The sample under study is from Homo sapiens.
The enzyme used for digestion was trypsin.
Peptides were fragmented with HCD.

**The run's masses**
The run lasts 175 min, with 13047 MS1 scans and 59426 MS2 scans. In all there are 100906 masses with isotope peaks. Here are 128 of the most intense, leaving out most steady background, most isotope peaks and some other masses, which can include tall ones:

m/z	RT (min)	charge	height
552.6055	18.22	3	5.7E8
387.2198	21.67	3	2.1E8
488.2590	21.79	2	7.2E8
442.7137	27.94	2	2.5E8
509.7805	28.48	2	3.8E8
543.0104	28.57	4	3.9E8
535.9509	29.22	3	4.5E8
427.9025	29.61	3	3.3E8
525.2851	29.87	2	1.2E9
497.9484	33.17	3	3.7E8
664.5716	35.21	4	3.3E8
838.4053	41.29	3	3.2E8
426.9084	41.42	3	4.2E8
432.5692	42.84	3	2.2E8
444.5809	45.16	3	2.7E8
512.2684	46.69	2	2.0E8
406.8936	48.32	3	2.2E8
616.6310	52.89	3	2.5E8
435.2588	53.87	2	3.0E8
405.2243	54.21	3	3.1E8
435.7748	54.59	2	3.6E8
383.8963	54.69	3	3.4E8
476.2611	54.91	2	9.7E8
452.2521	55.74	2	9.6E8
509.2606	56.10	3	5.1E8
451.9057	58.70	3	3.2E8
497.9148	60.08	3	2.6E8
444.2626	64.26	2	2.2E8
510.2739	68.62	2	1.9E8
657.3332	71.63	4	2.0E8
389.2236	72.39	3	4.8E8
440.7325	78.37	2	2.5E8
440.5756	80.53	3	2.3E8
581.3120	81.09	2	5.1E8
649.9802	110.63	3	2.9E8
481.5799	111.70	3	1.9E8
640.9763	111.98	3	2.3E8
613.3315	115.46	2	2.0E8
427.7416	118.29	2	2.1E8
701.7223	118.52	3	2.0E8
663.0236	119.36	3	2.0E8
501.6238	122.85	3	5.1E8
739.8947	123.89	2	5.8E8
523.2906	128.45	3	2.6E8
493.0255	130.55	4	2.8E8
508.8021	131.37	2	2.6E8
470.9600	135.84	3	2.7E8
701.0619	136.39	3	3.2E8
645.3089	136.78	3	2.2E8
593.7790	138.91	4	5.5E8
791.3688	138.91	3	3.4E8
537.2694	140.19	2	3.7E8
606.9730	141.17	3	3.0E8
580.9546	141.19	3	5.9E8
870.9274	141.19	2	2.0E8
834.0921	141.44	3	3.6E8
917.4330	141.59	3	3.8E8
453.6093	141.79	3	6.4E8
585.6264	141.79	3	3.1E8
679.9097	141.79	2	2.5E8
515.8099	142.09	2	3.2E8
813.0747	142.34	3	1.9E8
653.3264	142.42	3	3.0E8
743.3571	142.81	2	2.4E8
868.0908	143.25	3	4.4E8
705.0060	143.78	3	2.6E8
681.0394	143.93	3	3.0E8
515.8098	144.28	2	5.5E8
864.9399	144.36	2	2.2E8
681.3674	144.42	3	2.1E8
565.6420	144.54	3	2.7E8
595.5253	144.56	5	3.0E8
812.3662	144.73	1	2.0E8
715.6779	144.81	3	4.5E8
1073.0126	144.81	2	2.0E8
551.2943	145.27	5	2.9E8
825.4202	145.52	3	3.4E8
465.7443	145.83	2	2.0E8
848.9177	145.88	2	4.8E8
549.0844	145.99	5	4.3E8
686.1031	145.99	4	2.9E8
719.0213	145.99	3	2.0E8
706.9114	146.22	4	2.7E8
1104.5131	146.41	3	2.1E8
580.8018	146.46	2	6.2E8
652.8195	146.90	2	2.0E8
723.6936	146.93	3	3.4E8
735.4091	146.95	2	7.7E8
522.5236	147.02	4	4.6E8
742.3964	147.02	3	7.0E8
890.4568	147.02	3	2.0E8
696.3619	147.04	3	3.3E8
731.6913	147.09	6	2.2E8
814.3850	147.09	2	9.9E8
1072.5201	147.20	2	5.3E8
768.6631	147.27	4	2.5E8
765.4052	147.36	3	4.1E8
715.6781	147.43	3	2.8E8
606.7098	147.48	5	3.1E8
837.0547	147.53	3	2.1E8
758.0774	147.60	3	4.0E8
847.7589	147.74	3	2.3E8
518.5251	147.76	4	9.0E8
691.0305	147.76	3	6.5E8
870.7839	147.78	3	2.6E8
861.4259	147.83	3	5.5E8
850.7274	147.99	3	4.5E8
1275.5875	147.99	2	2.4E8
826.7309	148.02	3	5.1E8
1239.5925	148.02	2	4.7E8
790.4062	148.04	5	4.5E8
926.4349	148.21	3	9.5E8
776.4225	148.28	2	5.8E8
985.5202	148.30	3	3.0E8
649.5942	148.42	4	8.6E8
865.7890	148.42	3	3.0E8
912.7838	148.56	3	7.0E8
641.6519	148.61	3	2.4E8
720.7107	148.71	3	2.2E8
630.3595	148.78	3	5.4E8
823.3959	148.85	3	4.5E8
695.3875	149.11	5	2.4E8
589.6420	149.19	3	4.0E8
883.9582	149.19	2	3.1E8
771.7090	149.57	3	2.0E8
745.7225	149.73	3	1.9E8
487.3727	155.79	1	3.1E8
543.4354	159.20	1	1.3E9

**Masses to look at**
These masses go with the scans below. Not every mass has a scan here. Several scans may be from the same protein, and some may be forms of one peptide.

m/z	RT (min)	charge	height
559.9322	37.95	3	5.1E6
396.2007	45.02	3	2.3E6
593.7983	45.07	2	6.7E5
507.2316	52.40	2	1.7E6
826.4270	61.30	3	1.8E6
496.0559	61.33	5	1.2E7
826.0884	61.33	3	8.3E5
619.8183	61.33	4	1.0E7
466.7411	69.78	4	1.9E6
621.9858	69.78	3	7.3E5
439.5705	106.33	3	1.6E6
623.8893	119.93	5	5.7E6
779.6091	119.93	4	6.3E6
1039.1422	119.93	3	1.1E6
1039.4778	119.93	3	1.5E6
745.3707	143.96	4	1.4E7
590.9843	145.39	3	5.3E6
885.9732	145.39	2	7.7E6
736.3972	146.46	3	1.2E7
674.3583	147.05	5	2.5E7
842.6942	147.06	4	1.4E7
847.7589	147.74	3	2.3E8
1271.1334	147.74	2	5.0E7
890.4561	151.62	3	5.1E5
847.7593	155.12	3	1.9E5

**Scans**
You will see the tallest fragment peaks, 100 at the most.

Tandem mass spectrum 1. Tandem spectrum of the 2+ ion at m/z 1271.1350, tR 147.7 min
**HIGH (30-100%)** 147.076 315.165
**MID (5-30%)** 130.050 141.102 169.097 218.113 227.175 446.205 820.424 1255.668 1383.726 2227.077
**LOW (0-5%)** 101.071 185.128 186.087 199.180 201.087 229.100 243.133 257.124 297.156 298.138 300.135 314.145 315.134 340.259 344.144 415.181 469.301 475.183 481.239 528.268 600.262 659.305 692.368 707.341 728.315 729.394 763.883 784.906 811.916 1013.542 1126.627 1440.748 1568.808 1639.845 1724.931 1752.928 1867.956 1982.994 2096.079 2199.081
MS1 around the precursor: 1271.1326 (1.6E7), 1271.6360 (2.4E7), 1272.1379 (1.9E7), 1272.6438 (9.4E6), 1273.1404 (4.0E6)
Fragment annotation: 147.076 y1 | 218.113 y2 | 315.165 y3 | 446.205 y4 | 227.175 b2 | 340.259 b3 | 469.301 b4 | 1013.542 b8 | 1126.627 b9 | 1255.668 b10 | 1383.726 b11 | 692.368 b11(2+) | 1440.748 b12 | 1568.808 b13 | 784.906 b13(2+) | 1639.845 b14 | 820.424 b14(2+) | 1752.928 b15 | 1867.956 b16 | 1982.994 b17 | 2096.079 b18 | 130.050 y1-NH3 | 201.087 y2-NH3 | 297.156 y3-H2O | 298.138 y3-NH3 | 811.916 b14-NH3(2+) | 199.180 a2 | 1724.931 a15 | 141.102 int(PA-CO) | 169.097 int(PA) | 185.128 int(AI) | 186.087 int(QG) | 229.100 int(MP) | 243.133 int(IE) | 257.124 int(GQA) | 300.135 int(MPA) | 314.145 int(QGQ) | 344.144 int(IDD) | 415.181 int(AIDD) | 475.183 int(DDLM) | 101.071 imm. Q
Peptide: LLIEMEQRLEQGQAIDDLMPAQ (confident, 99%)
Protein: Creatine kinase B-type (CKB, P12277)

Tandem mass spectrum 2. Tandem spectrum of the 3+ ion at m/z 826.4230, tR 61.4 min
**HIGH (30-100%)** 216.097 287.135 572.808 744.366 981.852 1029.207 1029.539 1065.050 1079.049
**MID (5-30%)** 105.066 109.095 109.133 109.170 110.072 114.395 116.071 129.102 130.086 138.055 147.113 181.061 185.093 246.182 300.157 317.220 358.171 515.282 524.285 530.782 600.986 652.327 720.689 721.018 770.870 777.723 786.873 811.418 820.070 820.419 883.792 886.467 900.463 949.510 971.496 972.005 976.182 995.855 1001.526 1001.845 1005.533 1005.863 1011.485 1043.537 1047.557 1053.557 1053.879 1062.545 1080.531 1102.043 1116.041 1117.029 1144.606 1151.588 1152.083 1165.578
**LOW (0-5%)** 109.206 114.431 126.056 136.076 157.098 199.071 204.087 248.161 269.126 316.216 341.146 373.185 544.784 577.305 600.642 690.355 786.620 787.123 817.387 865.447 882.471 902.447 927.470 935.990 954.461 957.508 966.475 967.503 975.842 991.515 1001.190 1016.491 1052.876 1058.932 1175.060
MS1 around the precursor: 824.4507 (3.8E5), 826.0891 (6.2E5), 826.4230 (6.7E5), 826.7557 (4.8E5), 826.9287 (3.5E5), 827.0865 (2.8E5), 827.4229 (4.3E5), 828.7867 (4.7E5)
Fragment annotation: 147.113 y1 | 246.182 y2 | 317.220 y3 | 927.470 y16(2+) | 373.185 b3 | 544.784 b9(2+) | 966.475 b16(2+) | 1080.531 b18(2+) | 1116.041 b19(2+) | 1165.578 b20(2+) | 129.102 y1-H2O | 130.086 y1-NH3 | 1043.537 y18-H2O(2+) | 820.419 parent-NH3(3+) | 110.072 imm. H
Peptide: TRDLHIQSHISENRDEVEAVK selected as M+1 (possible, 60%)
Protein: Guanine deaminase (GDA, Q9Y2T3), if the peptide is right

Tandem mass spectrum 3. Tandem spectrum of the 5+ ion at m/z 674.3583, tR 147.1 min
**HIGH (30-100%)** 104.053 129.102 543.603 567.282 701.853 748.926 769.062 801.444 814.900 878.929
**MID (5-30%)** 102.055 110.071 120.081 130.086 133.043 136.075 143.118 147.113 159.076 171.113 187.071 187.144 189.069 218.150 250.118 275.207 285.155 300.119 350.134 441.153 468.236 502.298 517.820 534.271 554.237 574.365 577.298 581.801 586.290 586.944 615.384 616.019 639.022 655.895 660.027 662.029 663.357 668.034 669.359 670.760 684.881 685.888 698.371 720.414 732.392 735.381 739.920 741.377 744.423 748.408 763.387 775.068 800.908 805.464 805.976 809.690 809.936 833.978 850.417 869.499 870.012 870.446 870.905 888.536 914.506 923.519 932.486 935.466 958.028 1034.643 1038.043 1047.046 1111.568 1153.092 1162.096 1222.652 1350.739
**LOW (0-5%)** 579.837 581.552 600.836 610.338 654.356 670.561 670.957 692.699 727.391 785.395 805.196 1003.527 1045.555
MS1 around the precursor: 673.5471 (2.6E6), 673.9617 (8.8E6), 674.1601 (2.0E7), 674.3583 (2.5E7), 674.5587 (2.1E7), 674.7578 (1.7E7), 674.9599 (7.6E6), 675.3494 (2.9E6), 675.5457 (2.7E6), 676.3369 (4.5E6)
Fragment annotation: 147.113 y1 | 218.150 y2 | 502.298 y5 | 615.384 y6 | 744.423 y7 | 801.444 y8 | 932.486 y9 | 748.408 b6 | 579.837 b10(2+) | 923.519 b16(2+) | 616.019 b16(3+) | 1003.527 b17(2+) | 669.359 b17(3+) | 1047.046 b18(2+) | 698.371 b18(3+) | 1111.568 b19(2+) | 741.377 b19(3+) | 1162.096 b20(2+) | 775.068 b20(3+) | 129.102 y1-H2O | 130.086 y1-NH3 | 727.391 y7-NH3 | 914.506 b16-H2O(2+) | 1038.043 b18-H2O(2+) | 1153.092 b20-H2O(2+) | 250.118 a2 | 720.414 a6 | 670.760 parent-H2O(5+) | 670.957 parent-NH3(5+) | 285.155 int(LGN) | 102.055 imm. E | 104.053 imm. M | 120.081 imm. F | 133.043 imm. C(cam) | 136.075 imm. Y
Peptide: NYSRVKPIVTPRFSLSC(cam)SETLMGELGNIAK (probable, 90%)
Protein: Guanine deaminase (GDA, Q9Y2T3)

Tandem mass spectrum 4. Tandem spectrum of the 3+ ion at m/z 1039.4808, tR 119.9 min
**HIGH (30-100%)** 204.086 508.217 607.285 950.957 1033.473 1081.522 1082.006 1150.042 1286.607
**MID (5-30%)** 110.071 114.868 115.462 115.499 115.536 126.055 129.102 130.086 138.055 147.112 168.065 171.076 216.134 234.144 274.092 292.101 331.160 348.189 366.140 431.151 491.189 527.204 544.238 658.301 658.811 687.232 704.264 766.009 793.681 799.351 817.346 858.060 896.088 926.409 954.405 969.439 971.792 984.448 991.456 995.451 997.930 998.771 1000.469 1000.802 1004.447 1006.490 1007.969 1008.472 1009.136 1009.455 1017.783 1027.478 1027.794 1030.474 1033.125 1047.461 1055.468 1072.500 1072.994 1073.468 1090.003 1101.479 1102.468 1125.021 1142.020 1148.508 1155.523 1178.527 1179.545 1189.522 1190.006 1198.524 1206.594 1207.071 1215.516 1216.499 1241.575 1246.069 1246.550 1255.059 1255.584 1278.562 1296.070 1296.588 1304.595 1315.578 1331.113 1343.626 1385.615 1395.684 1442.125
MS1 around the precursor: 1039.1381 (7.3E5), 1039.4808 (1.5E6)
Fragment annotation: 147.112 y1 | 234.144 y2 | 348.189 y3 | 508.217 y4 | 607.285 y5 | 1006.490 y9 | 1178.527 y11 | 658.301 y12(2+) | 950.957 y17(2+) | 1007.969 y18(2+) | 1081.522 y19(2+) | 1150.042 y20(2+) | 1206.594 y21(2+) | 1286.607 y22(2+) | 971.792 y25(3+) | 1000.802 y26(3+) | 431.151 b4 | 544.238 b5 | 704.264 b6 | 817.346 b7 | 954.405 b8 | 1101.479 b9 | 1215.516 b10 | 969.439 b16(2+) | 1055.468 b18(2+) | 1198.524 b21(2+) | 1255.059 b22(2+) | 1304.595 b23(2+) | 129.102 y1-H2O | 130.086 y1-NH3 | 216.134 y2-H2O | 331.160 y3-NH3 | 491.189 y4-NH3 | 1072.500 y19-H2O(2+) | 1072.994 y19-NH3(2+) | 527.204 b5-NH3 | 687.232 b6-NH3 | 799.351 b7-H2O | 1189.522 b21-H2O(2+) | 1190.006 b21-NH3(2+) | 1246.069 b22-H2O(2+) | 1246.550 b22-NH3(2+) | 1296.070 b23-NH3(2+) | 926.409 a8 | 1033.125 parent-H2O(3+) | 1033.473 parent-NH3(3+) | 110.071 imm. H | 1008.472 y18(2+) 13C
Peptide: DSNNLC(cam)LHFNPRFNAHGDANTIVC(cam)NSK selected as M+1 (confident, 99%)
Protein: Galectin-1 (LGALS1, P09382)

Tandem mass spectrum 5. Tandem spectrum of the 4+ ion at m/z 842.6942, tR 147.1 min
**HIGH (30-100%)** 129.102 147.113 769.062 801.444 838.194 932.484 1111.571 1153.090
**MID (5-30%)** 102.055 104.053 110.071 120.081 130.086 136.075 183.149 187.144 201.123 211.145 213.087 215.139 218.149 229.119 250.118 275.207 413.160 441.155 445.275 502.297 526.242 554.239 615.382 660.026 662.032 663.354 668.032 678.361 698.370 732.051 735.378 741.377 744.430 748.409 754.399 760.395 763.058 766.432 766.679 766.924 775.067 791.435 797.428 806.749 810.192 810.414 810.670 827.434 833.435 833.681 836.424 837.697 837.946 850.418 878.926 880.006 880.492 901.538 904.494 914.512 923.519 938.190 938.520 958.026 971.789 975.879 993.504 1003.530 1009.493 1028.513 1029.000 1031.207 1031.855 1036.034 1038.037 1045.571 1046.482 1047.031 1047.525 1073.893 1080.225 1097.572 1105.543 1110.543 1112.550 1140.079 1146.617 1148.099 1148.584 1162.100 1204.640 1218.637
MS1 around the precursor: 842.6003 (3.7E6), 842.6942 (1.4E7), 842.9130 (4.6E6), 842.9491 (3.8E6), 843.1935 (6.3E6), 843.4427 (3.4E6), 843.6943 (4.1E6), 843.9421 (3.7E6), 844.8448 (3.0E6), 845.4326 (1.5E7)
Same neutral mass as scan 3, at another charge and at about the same time. Shared peaks include that scan's b20(3+), y1, y2, y5, y6, y7, y8 and y9.
Fragment annotation: 147.113 y1 | 218.149 y2 | 445.275 y4 | 502.297 y5 | 615.382 y6 | 744.430 y7 | 801.444 y8 | 932.484 y9 | 1045.571 y10 | 1146.617 y11 | 1105.543 y20(2+) | 748.409 b6 | 880.006 b15(2+) | 923.519 b16(2+) | 1003.530 b17(2+) | 698.370 b18(3+) | 1111.571 b19(2+) | 741.377 b19(3+) | 1162.100 b20(2+) | 775.067 b20(3+) | 1218.637 b21(2+) | 129.102 y1-H2O | 130.086 y1-NH3 | 201.123 y2-NH3 | 914.512 b16-H2O(2+) | 1038.037 b18-H2O(2+) | 1153.090 b20-H2O(2+) | 250.118 a2 | 838.194 parent-H2O(4+) | 183.149 int(PI-CO) | 187.144 int(TL-CO) | 211.145 int(PI) | 215.139 int(TL) | 102.055 imm. E | 104.053 imm. M | 120.081 imm. F | 136.075 imm. Y
Peptide: NYSRVKPIVTPRFSLSC(cam)SETLMGELGNIAK (confident, 99%)
Protein: Guanine deaminase (GDA, Q9Y2T3)

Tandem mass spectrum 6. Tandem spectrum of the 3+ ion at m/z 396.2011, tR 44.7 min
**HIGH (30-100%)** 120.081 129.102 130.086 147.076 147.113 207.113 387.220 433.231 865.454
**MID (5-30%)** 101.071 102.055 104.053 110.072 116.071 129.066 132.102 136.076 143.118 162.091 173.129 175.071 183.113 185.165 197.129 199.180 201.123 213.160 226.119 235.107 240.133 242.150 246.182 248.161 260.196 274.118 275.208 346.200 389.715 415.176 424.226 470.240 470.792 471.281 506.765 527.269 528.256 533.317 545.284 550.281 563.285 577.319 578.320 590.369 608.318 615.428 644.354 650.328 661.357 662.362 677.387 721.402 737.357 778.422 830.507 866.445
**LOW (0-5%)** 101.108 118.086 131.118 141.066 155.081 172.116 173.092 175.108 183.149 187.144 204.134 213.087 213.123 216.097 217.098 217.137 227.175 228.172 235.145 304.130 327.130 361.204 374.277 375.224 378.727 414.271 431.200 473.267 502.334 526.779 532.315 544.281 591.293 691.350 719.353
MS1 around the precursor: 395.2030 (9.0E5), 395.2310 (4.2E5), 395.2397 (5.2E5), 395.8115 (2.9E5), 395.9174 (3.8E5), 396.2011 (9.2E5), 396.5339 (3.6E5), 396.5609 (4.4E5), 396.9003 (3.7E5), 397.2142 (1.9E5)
Fragment annotation: 147.113 y1 | 608.318 y5 | 721.402 y6 | 361.204 y6(2+) | 778.422 y7 | 389.715 y7(2+) | 865.454 y8 | 433.231 y8(2+) | 506.765 y9(2+) | 550.281 y10(2+) | 175.071 b2 | 129.102 y1-H2O | 130.086 y1-NH3 | 591.293 y5-NH3 | 424.226 y8-H2O(2+) | 304.130 b3-H2O | 147.076 a2 | 101.108 imm. K | 104.053 imm. M | 120.081 imm. F
Peptide: SSFSGISRSMK (confident, 99%)
Protein: Protein FAM131B (FAM131B, Q86XD5)

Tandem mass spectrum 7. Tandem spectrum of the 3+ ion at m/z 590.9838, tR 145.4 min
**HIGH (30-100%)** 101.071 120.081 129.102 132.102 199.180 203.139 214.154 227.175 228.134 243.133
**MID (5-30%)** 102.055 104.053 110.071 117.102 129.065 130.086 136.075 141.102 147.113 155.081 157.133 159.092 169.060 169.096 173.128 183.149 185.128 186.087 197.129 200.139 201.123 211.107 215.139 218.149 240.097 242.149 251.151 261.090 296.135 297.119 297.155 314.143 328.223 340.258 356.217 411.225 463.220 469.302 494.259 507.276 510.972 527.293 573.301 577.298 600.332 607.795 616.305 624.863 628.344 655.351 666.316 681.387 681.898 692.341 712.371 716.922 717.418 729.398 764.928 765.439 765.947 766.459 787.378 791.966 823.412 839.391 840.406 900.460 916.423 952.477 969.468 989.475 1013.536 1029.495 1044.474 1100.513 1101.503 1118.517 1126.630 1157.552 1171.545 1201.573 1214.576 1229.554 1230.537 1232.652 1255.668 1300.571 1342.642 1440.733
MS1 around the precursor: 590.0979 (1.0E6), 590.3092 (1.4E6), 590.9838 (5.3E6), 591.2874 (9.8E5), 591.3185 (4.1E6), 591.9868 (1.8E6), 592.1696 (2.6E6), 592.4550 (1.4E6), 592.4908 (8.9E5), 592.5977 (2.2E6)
Against scan 1, this peptide measures about 770.33 Da lighter. Recurring here: scan 1's b2, b3, b4, b8, b9, b10 and b12.
Fragment annotation: 132.102 y1 | 203.139 y2 | 227.175 b2 | 340.258 b3 | 469.302 b4 | 1013.536 b8 | 507.276 b8(2+) | 1126.630 b9 | 1255.668 b10 | 628.344 b10(2+) | 1440.733 b12 | 185.128 y2-H2O | 577.298 y10-H2O(2+) | 840.406 b7-NH3 | 712.371 b12-NH3(2+) | 199.180 a2 | 314.143 int(QGQ) | 356.217 int(LIE) | 527.293 int(EQRL) | 101.071 imm. Q | 102.055 imm. E | 104.053 imm. M
Peptide: LLIEMEQRLEQGQAI (confident, 99%)
Protein: Creatine kinase B-type (CKB, P12277)

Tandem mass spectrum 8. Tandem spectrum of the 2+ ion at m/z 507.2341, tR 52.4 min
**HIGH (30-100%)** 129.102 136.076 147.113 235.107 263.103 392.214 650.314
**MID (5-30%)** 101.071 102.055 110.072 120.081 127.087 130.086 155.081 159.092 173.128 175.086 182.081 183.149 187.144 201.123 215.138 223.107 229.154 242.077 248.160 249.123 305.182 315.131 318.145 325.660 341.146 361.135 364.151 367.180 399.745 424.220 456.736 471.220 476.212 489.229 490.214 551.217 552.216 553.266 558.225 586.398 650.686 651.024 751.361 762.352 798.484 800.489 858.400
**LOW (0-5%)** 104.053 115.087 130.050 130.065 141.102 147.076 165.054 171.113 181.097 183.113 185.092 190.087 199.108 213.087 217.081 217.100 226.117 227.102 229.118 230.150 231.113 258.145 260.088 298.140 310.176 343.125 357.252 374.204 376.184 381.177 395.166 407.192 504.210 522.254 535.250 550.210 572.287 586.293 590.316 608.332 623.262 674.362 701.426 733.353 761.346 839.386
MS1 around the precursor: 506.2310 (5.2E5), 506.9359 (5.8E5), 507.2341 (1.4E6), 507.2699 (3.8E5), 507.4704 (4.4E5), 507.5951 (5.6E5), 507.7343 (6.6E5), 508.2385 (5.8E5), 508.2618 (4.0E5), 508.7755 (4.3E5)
Fragment annotation: 147.113 y1 | 310.176 y2 | 424.220 y3 | 553.266 y4 | 650.314 y5 | 325.660 y5(2+) | 751.361 y6 | 376.184 y6(2+) | 263.103 b2 | 364.151 b3 | 129.102 y1-H2O | 130.086 y1-NH3 | 407.192 y3-NH3 | 535.250 y4-H2O | 733.353 y6-H2O | 367.180 y6-H2O(2+) | 235.107 a2 | 171.113 int(TP-CO) | 181.097 int(TP-H2O) | 199.108 int(TP) | 227.102 int(PE) | 231.113 int(FT-H2O) | 249.123 int(FT) | 341.146 int(PEN) | 504.210 int(PENY) | 102.055 imm. E | 120.081 imm. F | 136.076 imm. Y
Peptide: DFTPENYK (confident, 99%)
Protein: NADH dehydrogenase [ubiquinone] flavoprotein 2, mitochondrial (NDUFV2, P19404)

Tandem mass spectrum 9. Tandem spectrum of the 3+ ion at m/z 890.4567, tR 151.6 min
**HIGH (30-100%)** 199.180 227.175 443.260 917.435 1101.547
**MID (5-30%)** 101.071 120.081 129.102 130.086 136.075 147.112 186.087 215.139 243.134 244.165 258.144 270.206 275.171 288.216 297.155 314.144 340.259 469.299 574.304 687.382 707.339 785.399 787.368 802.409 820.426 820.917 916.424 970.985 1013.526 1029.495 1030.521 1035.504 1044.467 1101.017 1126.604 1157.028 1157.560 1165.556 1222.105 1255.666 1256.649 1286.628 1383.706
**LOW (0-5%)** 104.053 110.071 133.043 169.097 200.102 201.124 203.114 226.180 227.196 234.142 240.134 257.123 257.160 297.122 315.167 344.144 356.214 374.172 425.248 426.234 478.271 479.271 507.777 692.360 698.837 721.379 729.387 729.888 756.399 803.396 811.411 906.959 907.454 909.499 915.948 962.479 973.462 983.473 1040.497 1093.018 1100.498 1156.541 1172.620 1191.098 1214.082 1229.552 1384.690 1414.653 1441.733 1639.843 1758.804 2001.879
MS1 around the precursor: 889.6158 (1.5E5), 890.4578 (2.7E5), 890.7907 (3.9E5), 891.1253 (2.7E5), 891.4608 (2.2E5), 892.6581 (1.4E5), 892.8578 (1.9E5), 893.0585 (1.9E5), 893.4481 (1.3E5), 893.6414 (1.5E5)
Compared with scan 1, this peptide measures about 128.09 Da heavier. Recurring here: scan 1's b3, b4, b8, b10, b11, b11(2+), b14 and b14(2+). Shifted by that mass: scan 1's y1 to 275.171 (y2 here), y3 to 443.260 (y4 here), y4 to 574.304 (y5 here).
Fragment annotation: 147.112 y1 | 275.171 y2 | 443.260 y4 | 574.304 y5 | 687.382 y6 | 802.409 y7 | 917.435 y8 | 1030.521 y9 | 1101.547 y10 | 1286.628 y12 | 906.959 y16(2+) | 970.985 y17(2+) | 1035.504 y18(2+) | 1101.017 y19(2+) | 1165.556 y20(2+) | 1222.105 y21(2+) | 227.175 b2 | 340.259 b3 | 469.299 b4 | 729.387 b6 | 1013.526 b8 | 1255.666 b10 | 1383.706 b11 | 692.360 b11(2+) | 1639.843 b14 | 820.426 b14(2+) | 129.102 y1-H2O | 130.086 y1-NH3 | 257.160 y2-H2O | 258.144 y2-NH3 | 425.248 y4-H2O | 426.234 y4-NH3 | 698.837 y13-H2O(2+) | 962.479 y17-NH3(2+) | 1156.541 y20-H2O(2+) | 1157.028 y20-NH3(2+) | 811.411 b14-H2O(2+) | 983.473 b17-NH3(2+) | 199.180 a2 | 169.097 int(PA) | 186.087 int(QG) | 200.102 int(QA) | 215.139 int(IE-CO) | 243.134 int(IE) | 257.123 int(GQA) | 297.155 int(PAQ) | 314.144 int(QGQ) | 344.144 int(IDD) | 356.214 int(LIE) | 374.172 int(IEM) | 101.071 imm. Q | 104.053 imm. M | 907.454 y16(2+) 13C
Peptide: LLIEMEQRLEQGQAIDDLMPAQK (confident, 99%)
Protein: Creatine kinase B-type (CKB, P12277)

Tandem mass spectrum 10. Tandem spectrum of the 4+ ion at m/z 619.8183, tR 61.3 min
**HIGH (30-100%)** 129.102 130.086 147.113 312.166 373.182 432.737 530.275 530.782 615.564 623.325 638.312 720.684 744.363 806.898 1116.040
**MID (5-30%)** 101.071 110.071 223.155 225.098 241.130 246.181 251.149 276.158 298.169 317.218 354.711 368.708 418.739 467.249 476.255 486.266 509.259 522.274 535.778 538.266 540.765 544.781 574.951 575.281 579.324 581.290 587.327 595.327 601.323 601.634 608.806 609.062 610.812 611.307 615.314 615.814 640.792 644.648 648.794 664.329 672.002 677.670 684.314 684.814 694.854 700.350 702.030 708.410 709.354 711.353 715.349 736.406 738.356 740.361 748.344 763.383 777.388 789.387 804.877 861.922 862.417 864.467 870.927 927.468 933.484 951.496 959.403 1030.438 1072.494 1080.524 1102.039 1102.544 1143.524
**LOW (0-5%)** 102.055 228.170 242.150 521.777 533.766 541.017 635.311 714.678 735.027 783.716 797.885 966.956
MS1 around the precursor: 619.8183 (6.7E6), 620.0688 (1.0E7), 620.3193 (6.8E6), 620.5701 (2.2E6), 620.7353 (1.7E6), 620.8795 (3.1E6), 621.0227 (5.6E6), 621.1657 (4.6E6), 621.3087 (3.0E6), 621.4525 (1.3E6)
Fragment annotation: 147.113 y1 | 246.181 y2 | 317.218 y3 | 530.275 y9(2+) | 638.312 y11(2+) | 694.854 y12(2+) | 763.383 y13(2+) | 509.259 y13(3+) | 806.898 y14(2+) | 538.266 y14(3+) | 870.927 y15(2+) | 927.468 y16(2+) | 664.329 y17(3+) | 702.030 y18(3+) | 373.182 b3 | 486.266 b4 | 623.325 b5 | 312.166 b5(2+) | 736.406 b6 | 368.708 b6(2+) | 864.467 b7 | 432.737 b7(2+) | 951.496 b8 | 476.255 b8(2+) | 544.781 b9(2+) | 601.323 b10(2+) | 601.634 b15(3+) | 644.648 b16(3+) | 677.670 b17(3+) | 1080.524 b18(2+) | 720.684 b18(3+) | 1116.040 b19(2+) | 744.363 b19(3+) | 777.388 b20(3+) | 129.102 y1-H2O | 130.086 y1-NH3 | 228.170 y2-H2O | 861.922 y15-H2O(2+) | 862.417 y15-NH3(2+) | 241.130 b2-NH3 | 933.484 b8-H2O | 467.249 b8-H2O(2+) | 535.778 b9-H2O(2+) | 700.350 b12-H2O(2+) | 595.327 a5 | 708.410 a6 | 615.314 parent-H2O(4+) | 615.564 parent-NH3(4+) | 223.155 int(LH-CO) | 225.098 int(SH) | 242.150 int(IQ) | 251.149 int(LH) | 522.274 int(RDLH) | 101.071 imm. Q | 102.055 imm. E | 110.071 imm. H | 615.814 parent-NH3(4+) 13C
Peptide: TRDLHIQSHISENRDEVEAVK (confident, 99%)
Protein: Guanine deaminase (GDA, Q9Y2T3)

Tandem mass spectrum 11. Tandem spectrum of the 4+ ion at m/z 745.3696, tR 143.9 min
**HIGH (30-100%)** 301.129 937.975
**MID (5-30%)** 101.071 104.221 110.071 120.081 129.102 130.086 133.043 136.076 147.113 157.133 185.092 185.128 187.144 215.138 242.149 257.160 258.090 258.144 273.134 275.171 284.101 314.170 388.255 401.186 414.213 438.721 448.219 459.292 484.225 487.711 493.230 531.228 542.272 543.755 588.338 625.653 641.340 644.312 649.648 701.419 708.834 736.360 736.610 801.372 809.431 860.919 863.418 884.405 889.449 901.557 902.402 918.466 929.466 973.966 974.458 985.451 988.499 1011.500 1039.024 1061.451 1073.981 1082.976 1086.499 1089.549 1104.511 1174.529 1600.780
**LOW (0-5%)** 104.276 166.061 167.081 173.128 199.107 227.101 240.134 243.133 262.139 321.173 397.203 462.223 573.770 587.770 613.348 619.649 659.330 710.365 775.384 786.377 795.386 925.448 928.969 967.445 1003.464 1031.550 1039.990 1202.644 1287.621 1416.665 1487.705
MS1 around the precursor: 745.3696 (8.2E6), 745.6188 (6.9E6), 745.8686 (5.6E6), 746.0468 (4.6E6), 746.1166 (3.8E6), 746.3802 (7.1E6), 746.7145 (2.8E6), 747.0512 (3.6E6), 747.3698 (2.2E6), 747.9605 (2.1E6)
Fragment annotation: 147.113 y1 | 275.171 y2 | 388.255 y3 | 459.292 y4 | 588.338 y5 | 701.419 y6 | 809.431 y14(2+) | 889.449 y15(2+) | 937.975 y16(2+) | 625.653 y16(3+) | 988.499 y17(2+) | 659.330 y17(3+) | 1039.024 y18(2+) | 1089.549 y19(2+) | 301.129 b2 | 414.213 b3 | 542.272 b4 | 641.340 b5 | 321.173 b5(2+) | 801.372 b6 | 401.186 b6(2+) | 1003.464 b8 | 1104.511 b9 | 1082.976 b18(2+) | 1416.665 b24(2+) | 129.102 y1-H2O | 130.086 y1-NH3 | 257.160 y2-H2O | 258.144 y2-NH3 | 928.969 y16-H2O(2+) | 929.466 y16-NH3(2+) | 884.405 b7-H2O | 985.451 b8-H2O | 493.230 b8-H2O(2+) | 1086.499 b9-H2O | 543.755 b9-H2O(2+) | 1073.981 b18-H2O(2+) | 273.134 a2 | 613.348 a5 | 157.133 int(AI-CO) | 185.128 int(AI) | 199.107 int(TP) | 215.138 int(LE-CO) | 242.149 int(IQ) | 243.133 int(LE) | 258.090 int(PC(cam)) | 314.170 int(LEA) | 101.071 imm. Q | 110.071 imm. H | 133.043 imm. C(cam) | 136.076 imm. Y
Peptide: YHIQVC(cam)TTTPC(cam)MLRNSDSILEAIQK (confident, 99%)
Protein: NADH dehydrogenase [ubiquinone] flavoprotein 2, mitochondrial (NDUFV2, P19404)

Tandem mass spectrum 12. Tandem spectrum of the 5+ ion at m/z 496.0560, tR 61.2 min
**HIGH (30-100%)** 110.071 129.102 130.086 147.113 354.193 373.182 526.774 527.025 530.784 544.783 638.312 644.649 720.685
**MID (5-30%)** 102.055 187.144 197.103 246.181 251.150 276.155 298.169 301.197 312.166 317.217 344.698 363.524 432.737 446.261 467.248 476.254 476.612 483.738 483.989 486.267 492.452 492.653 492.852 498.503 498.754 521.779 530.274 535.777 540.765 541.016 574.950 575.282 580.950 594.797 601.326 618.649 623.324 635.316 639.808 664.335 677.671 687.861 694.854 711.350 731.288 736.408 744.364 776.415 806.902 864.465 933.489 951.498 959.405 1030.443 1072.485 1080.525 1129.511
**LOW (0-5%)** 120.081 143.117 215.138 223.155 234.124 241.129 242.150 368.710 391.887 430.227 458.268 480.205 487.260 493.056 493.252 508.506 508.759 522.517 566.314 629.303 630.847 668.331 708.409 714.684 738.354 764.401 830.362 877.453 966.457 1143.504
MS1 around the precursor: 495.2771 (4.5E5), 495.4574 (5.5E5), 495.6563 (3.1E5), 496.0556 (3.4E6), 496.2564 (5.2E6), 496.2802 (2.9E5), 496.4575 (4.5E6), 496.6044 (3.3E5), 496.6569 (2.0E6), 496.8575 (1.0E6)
The same neutral mass as scan 10, in a different charge state and at about the same time. The peaks in common include scan 10's y1, y2, y3, y9(2+), y11(2+), y12(2+), y14(2+) and y17(3+).
Fragment annotation: 147.113 y1 | 246.181 y2 | 317.217 y3 | 446.261 y4 | 530.274 y9(2+) | 594.797 y10(2+) | 638.312 y11(2+) | 694.854 y12(2+) | 806.902 y14(2+) | 580.950 y15(3+) | 618.649 y16(3+) | 664.335 y17(3+) | 373.182 b3 | 486.267 b4 | 623.324 b5 | 312.166 b5(2+) | 736.408 b6 | 368.710 b6(2+) | 864.465 b7 | 432.737 b7(2+) | 951.498 b8 | 476.254 b8(2+) | 544.783 b9(2+) | 363.524 b9(3+) | 601.326 b10(2+) | 430.227 b11(3+) | 644.649 b16(3+) | 677.671 b17(3+) | 1080.525 b18(2+) | 720.685 b18(3+) | 744.364 b19(3+) | 129.102 y1-H2O | 130.086 y1-NH3 | 629.303 y11-H2O(2+) | 241.129 b2-NH3 | 933.489 b8-H2O | 467.248 b8-H2O(2+) | 535.777 b9-H2O(2+) | 458.268 a4 | 492.452 parent-H2O(5+) | 492.653 parent-NH3(5+) | 223.155 int(LH-CO) | 242.150 int(IQ) | 251.150 int(LH) | 102.055 imm. E | 110.071 imm. H | 492.852 parent-NH3(5+) 13C | 493.056 parent-NH3(5+) 13C2
Peptide: TRDLHIQSHISENRDEVEAVK (confident, 99%)
Protein: Guanine deaminase (GDA, Q9Y2T3)

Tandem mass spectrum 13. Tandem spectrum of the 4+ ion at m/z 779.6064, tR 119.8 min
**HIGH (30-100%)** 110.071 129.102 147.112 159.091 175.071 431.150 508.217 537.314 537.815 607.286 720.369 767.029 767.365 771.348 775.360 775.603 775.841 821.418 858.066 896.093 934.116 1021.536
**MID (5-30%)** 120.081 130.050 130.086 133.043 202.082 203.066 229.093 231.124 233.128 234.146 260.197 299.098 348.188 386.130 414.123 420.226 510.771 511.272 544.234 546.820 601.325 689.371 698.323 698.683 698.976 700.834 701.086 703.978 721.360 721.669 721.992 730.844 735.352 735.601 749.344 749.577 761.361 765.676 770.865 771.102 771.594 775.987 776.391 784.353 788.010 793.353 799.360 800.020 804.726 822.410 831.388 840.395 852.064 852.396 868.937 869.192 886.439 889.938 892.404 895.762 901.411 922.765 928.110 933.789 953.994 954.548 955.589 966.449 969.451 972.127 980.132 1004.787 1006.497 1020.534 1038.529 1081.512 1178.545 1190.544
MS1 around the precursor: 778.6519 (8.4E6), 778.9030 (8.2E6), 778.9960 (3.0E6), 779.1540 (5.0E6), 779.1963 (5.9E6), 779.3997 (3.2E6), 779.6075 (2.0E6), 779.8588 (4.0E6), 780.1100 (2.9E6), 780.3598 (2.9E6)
Fragment annotation: 147.112 y1 | 234.146 y2 | 348.188 y3 | 508.217 y4 | 607.286 y5 | 720.369 y6 | 821.418 y7 | 1006.497 y9 | 1178.545 y11 | 1081.512 y19(2+) | 767.029 y20(3+) | 804.726 y21(3+) | 858.066 y22(3+) | 895.762 y23(3+) | 203.066 b2 | 431.150 b4 | 544.234 b5 | 969.451 b16(2+) | 703.978 b18(3+) | 765.676 b20(3+) | 799.360 b21(3+) | 129.102 y1-H2O | 130.086 y1-NH3 | 299.098 b3-H2O | 414.123 b4-NH3 | 892.404 b15-NH3(2+) | 175.071 a2 | 775.360 parent-NH3(4+) | 110.071 imm. H | 120.081 imm. F | 133.043 imm. C(cam) | 767.365 y20(3+) 13C | 896.093 y23(3+) 13C
Peptide: DSNNLC(cam)LHFNPRFNAHGDANTIVC(cam)NSK (confident, 99%)
Protein: Galectin-1 (LGALS1, P09382)

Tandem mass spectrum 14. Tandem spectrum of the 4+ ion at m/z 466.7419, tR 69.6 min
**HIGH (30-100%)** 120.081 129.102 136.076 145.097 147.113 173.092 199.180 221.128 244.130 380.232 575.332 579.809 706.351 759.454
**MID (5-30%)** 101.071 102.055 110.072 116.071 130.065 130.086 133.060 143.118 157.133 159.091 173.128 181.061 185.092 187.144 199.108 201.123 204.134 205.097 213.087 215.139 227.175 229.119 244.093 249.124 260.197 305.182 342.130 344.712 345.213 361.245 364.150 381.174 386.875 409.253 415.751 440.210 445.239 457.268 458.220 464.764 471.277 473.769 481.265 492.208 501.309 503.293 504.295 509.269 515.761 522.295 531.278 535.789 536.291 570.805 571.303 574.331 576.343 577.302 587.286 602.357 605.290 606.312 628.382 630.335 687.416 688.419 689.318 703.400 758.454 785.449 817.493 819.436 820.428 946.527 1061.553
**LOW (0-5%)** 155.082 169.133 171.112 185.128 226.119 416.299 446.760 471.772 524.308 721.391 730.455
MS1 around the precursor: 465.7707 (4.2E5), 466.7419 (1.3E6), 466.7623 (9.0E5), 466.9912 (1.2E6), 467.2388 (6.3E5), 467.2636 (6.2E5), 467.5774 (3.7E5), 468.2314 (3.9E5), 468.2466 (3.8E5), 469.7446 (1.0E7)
Fragment annotation: 147.113 y1 | 204.134 y2 | 602.357 y5 | 730.455 y6 | 817.493 y7 | 409.253 y7(2+) | 946.527 y8 | 473.769 y8(2+) | 1061.553 y9 | 531.278 y9(2+) | 579.809 y10(2+) | 386.875 y10(3+) | 630.335 y11(2+) | 249.124 b2 | 364.150 b3 | 492.208 b4 | 605.290 b5 | 706.351 b6 | 129.102 y1-H2O | 130.086 y1-NH3 | 464.764 y8-H2O(2+) | 570.805 y10-H2O(2+) | 571.303 y10-NH3(2+) | 587.286 b5-H2O | 689.318 b6-NH3 | 221.128 a2 | 577.302 a5 | 342.130 int(PDE) | 101.071 imm. Q | 102.055 imm. E | 120.081 imm. F
Peptide: TFDQLTPDESKERLGK (confident, 99%)
Protein: Reticulocalbin-1 (RCN1, Q15293)

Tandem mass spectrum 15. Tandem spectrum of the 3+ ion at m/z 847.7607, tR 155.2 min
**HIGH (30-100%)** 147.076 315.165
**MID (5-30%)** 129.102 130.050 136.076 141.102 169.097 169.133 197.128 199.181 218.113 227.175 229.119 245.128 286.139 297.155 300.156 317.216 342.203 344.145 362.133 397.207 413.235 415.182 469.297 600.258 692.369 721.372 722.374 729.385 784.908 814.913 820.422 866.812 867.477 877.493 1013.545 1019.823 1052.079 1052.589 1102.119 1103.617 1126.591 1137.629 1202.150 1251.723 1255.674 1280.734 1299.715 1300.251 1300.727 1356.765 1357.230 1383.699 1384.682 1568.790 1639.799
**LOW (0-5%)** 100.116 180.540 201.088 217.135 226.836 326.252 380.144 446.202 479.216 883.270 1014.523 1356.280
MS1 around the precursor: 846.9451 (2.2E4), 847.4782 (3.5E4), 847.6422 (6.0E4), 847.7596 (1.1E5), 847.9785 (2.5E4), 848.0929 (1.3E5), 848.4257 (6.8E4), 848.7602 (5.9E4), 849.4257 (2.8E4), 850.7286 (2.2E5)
Same neutral mass as scan 1, in a different charge state, but 7 min later. Shared peaks include scan 1's b11(2+), b13, b13(2+), b14(2+), y1, y2, y3 and y4.
Fragment annotation: 147.076 y1 | 218.113 y2 | 315.165 y3 | 446.202 y4 | 227.175 b2 | 469.297 b4 | 729.385 b6 | 1013.545 b8 | 1255.674 b10 | 692.369 b11(2+) | 1568.790 b13 | 784.908 b13(2+) | 820.422 b14(2+) | 130.050 y1-NH3 | 201.088 y2-NH3 | 297.155 y3-H2O | 199.181 a2 | 141.102 int(PA-CO) | 169.097 int(PA) | 229.119 int(ID) | 300.156 int(AID) | 344.145 int(IDD) | 415.182 int(AIDD)
Peptide: LLIEMEQRLEQGQAIDDLMPAQ (confident, 99%)
Protein: Creatine kinase B-type (CKB, P12277)

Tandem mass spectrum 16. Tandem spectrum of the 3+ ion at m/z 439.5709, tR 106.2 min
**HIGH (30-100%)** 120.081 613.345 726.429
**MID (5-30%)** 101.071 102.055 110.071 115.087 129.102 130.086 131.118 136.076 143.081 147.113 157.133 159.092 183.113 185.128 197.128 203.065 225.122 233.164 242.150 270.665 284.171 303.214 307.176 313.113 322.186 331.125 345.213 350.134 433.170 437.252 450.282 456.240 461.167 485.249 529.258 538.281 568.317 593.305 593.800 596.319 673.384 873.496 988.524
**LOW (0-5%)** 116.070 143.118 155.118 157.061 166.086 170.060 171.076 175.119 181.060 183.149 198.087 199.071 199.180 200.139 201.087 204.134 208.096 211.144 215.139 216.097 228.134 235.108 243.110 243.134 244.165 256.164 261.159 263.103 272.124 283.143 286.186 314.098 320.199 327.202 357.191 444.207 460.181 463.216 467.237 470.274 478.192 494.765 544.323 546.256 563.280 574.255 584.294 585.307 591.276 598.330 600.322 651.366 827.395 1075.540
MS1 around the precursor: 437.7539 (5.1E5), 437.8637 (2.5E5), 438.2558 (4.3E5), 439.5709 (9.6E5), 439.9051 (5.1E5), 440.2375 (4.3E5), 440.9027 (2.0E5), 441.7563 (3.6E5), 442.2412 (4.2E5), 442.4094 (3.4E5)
Fragment annotation: 147.113 y1 | 303.214 y2 | 450.282 y3 | 613.345 y4 | 307.176 y4(2+) | 726.429 y5 | 873.496 y6 | 437.252 y6(2+) | 988.524 y7 | 494.765 y7(2+) | 538.281 y8(2+) | 242.150 b2 | 444.207 b4 | 591.276 b5 | 129.102 y1-H2O | 130.086 y1-NH3 | 286.186 y2-NH3 | 596.319 y4-NH3 | 593.305 y9-H2O(2+) | 593.800 y9-NH3(2+) | 225.122 b2-NH3 | 574.255 b5-NH3 | 563.280 a5 | 198.087 int(QS-H2O) | 203.065 int(SD) | 216.097 int(QS) | 233.164 int(FI-CO) | 235.108 int(DF-CO) | 261.159 int(FI) | 263.103 int(DF) | 313.113 int(QSD-H2O) | 331.125 int(QSD) | 350.134 int(SDF) | 463.216 int(SDFI) | 467.237 int(YFR) | 478.192 int(QSDF) | 101.071 imm. Q | 120.081 imm. F | 136.076 imm. Y
Peptide: IQSDFIYFRK (confident, 99%)
Protein: DENN domain-containing protein 11 (DENND11, A4D1U4)

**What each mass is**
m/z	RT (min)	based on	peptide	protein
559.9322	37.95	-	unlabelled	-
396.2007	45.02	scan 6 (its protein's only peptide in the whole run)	SSFSGISRSMK	FAM131B (rests on one peptide)
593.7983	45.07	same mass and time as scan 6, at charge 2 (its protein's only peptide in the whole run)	SSFSGISRSMK	FAM131B (rests on one peptide)
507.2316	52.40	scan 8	DFTPENYK	NDUFV2
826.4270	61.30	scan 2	TRDLHIQSHISENRDEVEAVK selected as M+1 (uncertain)	GDA, if the peptide is right
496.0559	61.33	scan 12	TRDLHIQSHISENRDEVEAVK	GDA
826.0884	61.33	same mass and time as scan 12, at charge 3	TRDLHIQSHISENRDEVEAVK	GDA
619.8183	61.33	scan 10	TRDLHIQSHISENRDEVEAVK	GDA
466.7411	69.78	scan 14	TFDQLTPDESKERLGK	RCN1
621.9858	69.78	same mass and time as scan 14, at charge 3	TFDQLTPDESKERLGK	RCN1
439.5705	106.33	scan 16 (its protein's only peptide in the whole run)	IQSDFIYFRK	DENND11 (rests on one peptide)
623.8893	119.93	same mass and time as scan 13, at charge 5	DSNNLC(cam)LHFNPRFNAHGDANTIVC(cam)NSK	LGALS1
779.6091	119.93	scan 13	DSNNLC(cam)LHFNPRFNAHGDANTIVC(cam)NSK	LGALS1
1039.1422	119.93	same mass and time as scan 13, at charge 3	DSNNLC(cam)LHFNPRFNAHGDANTIVC(cam)NSK	LGALS1
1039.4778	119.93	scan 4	DSNNLC(cam)LHFNPRFNAHGDANTIVC(cam)NSK selected as M+1	LGALS1
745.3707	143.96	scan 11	YHIQVC(cam)TTTPC(cam)MLRNSDSILEAIQK	NDUFV2
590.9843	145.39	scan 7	LLIEMEQRLEQGQAI	CKB
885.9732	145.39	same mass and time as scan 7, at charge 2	LLIEMEQRLEQGQAI	CKB
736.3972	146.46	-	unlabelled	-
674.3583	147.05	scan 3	NYSRVKPIVTPRFSLSC(cam)SETLMGELGNIAK	GDA
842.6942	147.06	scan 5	NYSRVKPIVTPRFSLSC(cam)SETLMGELGNIAK	GDA
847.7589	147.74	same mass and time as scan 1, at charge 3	LLIEMEQRLEQGQAIDDLMPAQ	CKB
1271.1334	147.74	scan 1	LLIEMEQRLEQGQAIDDLMPAQ	CKB
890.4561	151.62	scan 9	LLIEMEQRLEQGQAIDDLMPAQK	CKB
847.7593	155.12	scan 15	LLIEMEQRLEQGQAIDDLMPAQ	CKB

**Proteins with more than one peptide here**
- Scans 1, 7, 9 and 15: 3 peptides of Creatine kinase B-type (CKB, P12277). These scans cover residues 359-381 of its 381 residues.
- Scans 3, 5, 10 and 12: 2 peptides of Guanine deaminase (GDA, Q9Y2T3). These scans cover residues 202-252 of its 454 residues. Scan 2 may belong here too.
- Scans 8 and 11: 2 peptides of NADH dehydrogenase [ubiquinone] flavoprotein 2, mitochondrial (NDUFV2, P19404). These scans cover residues 54-61 and 130-154 of its 249 residues.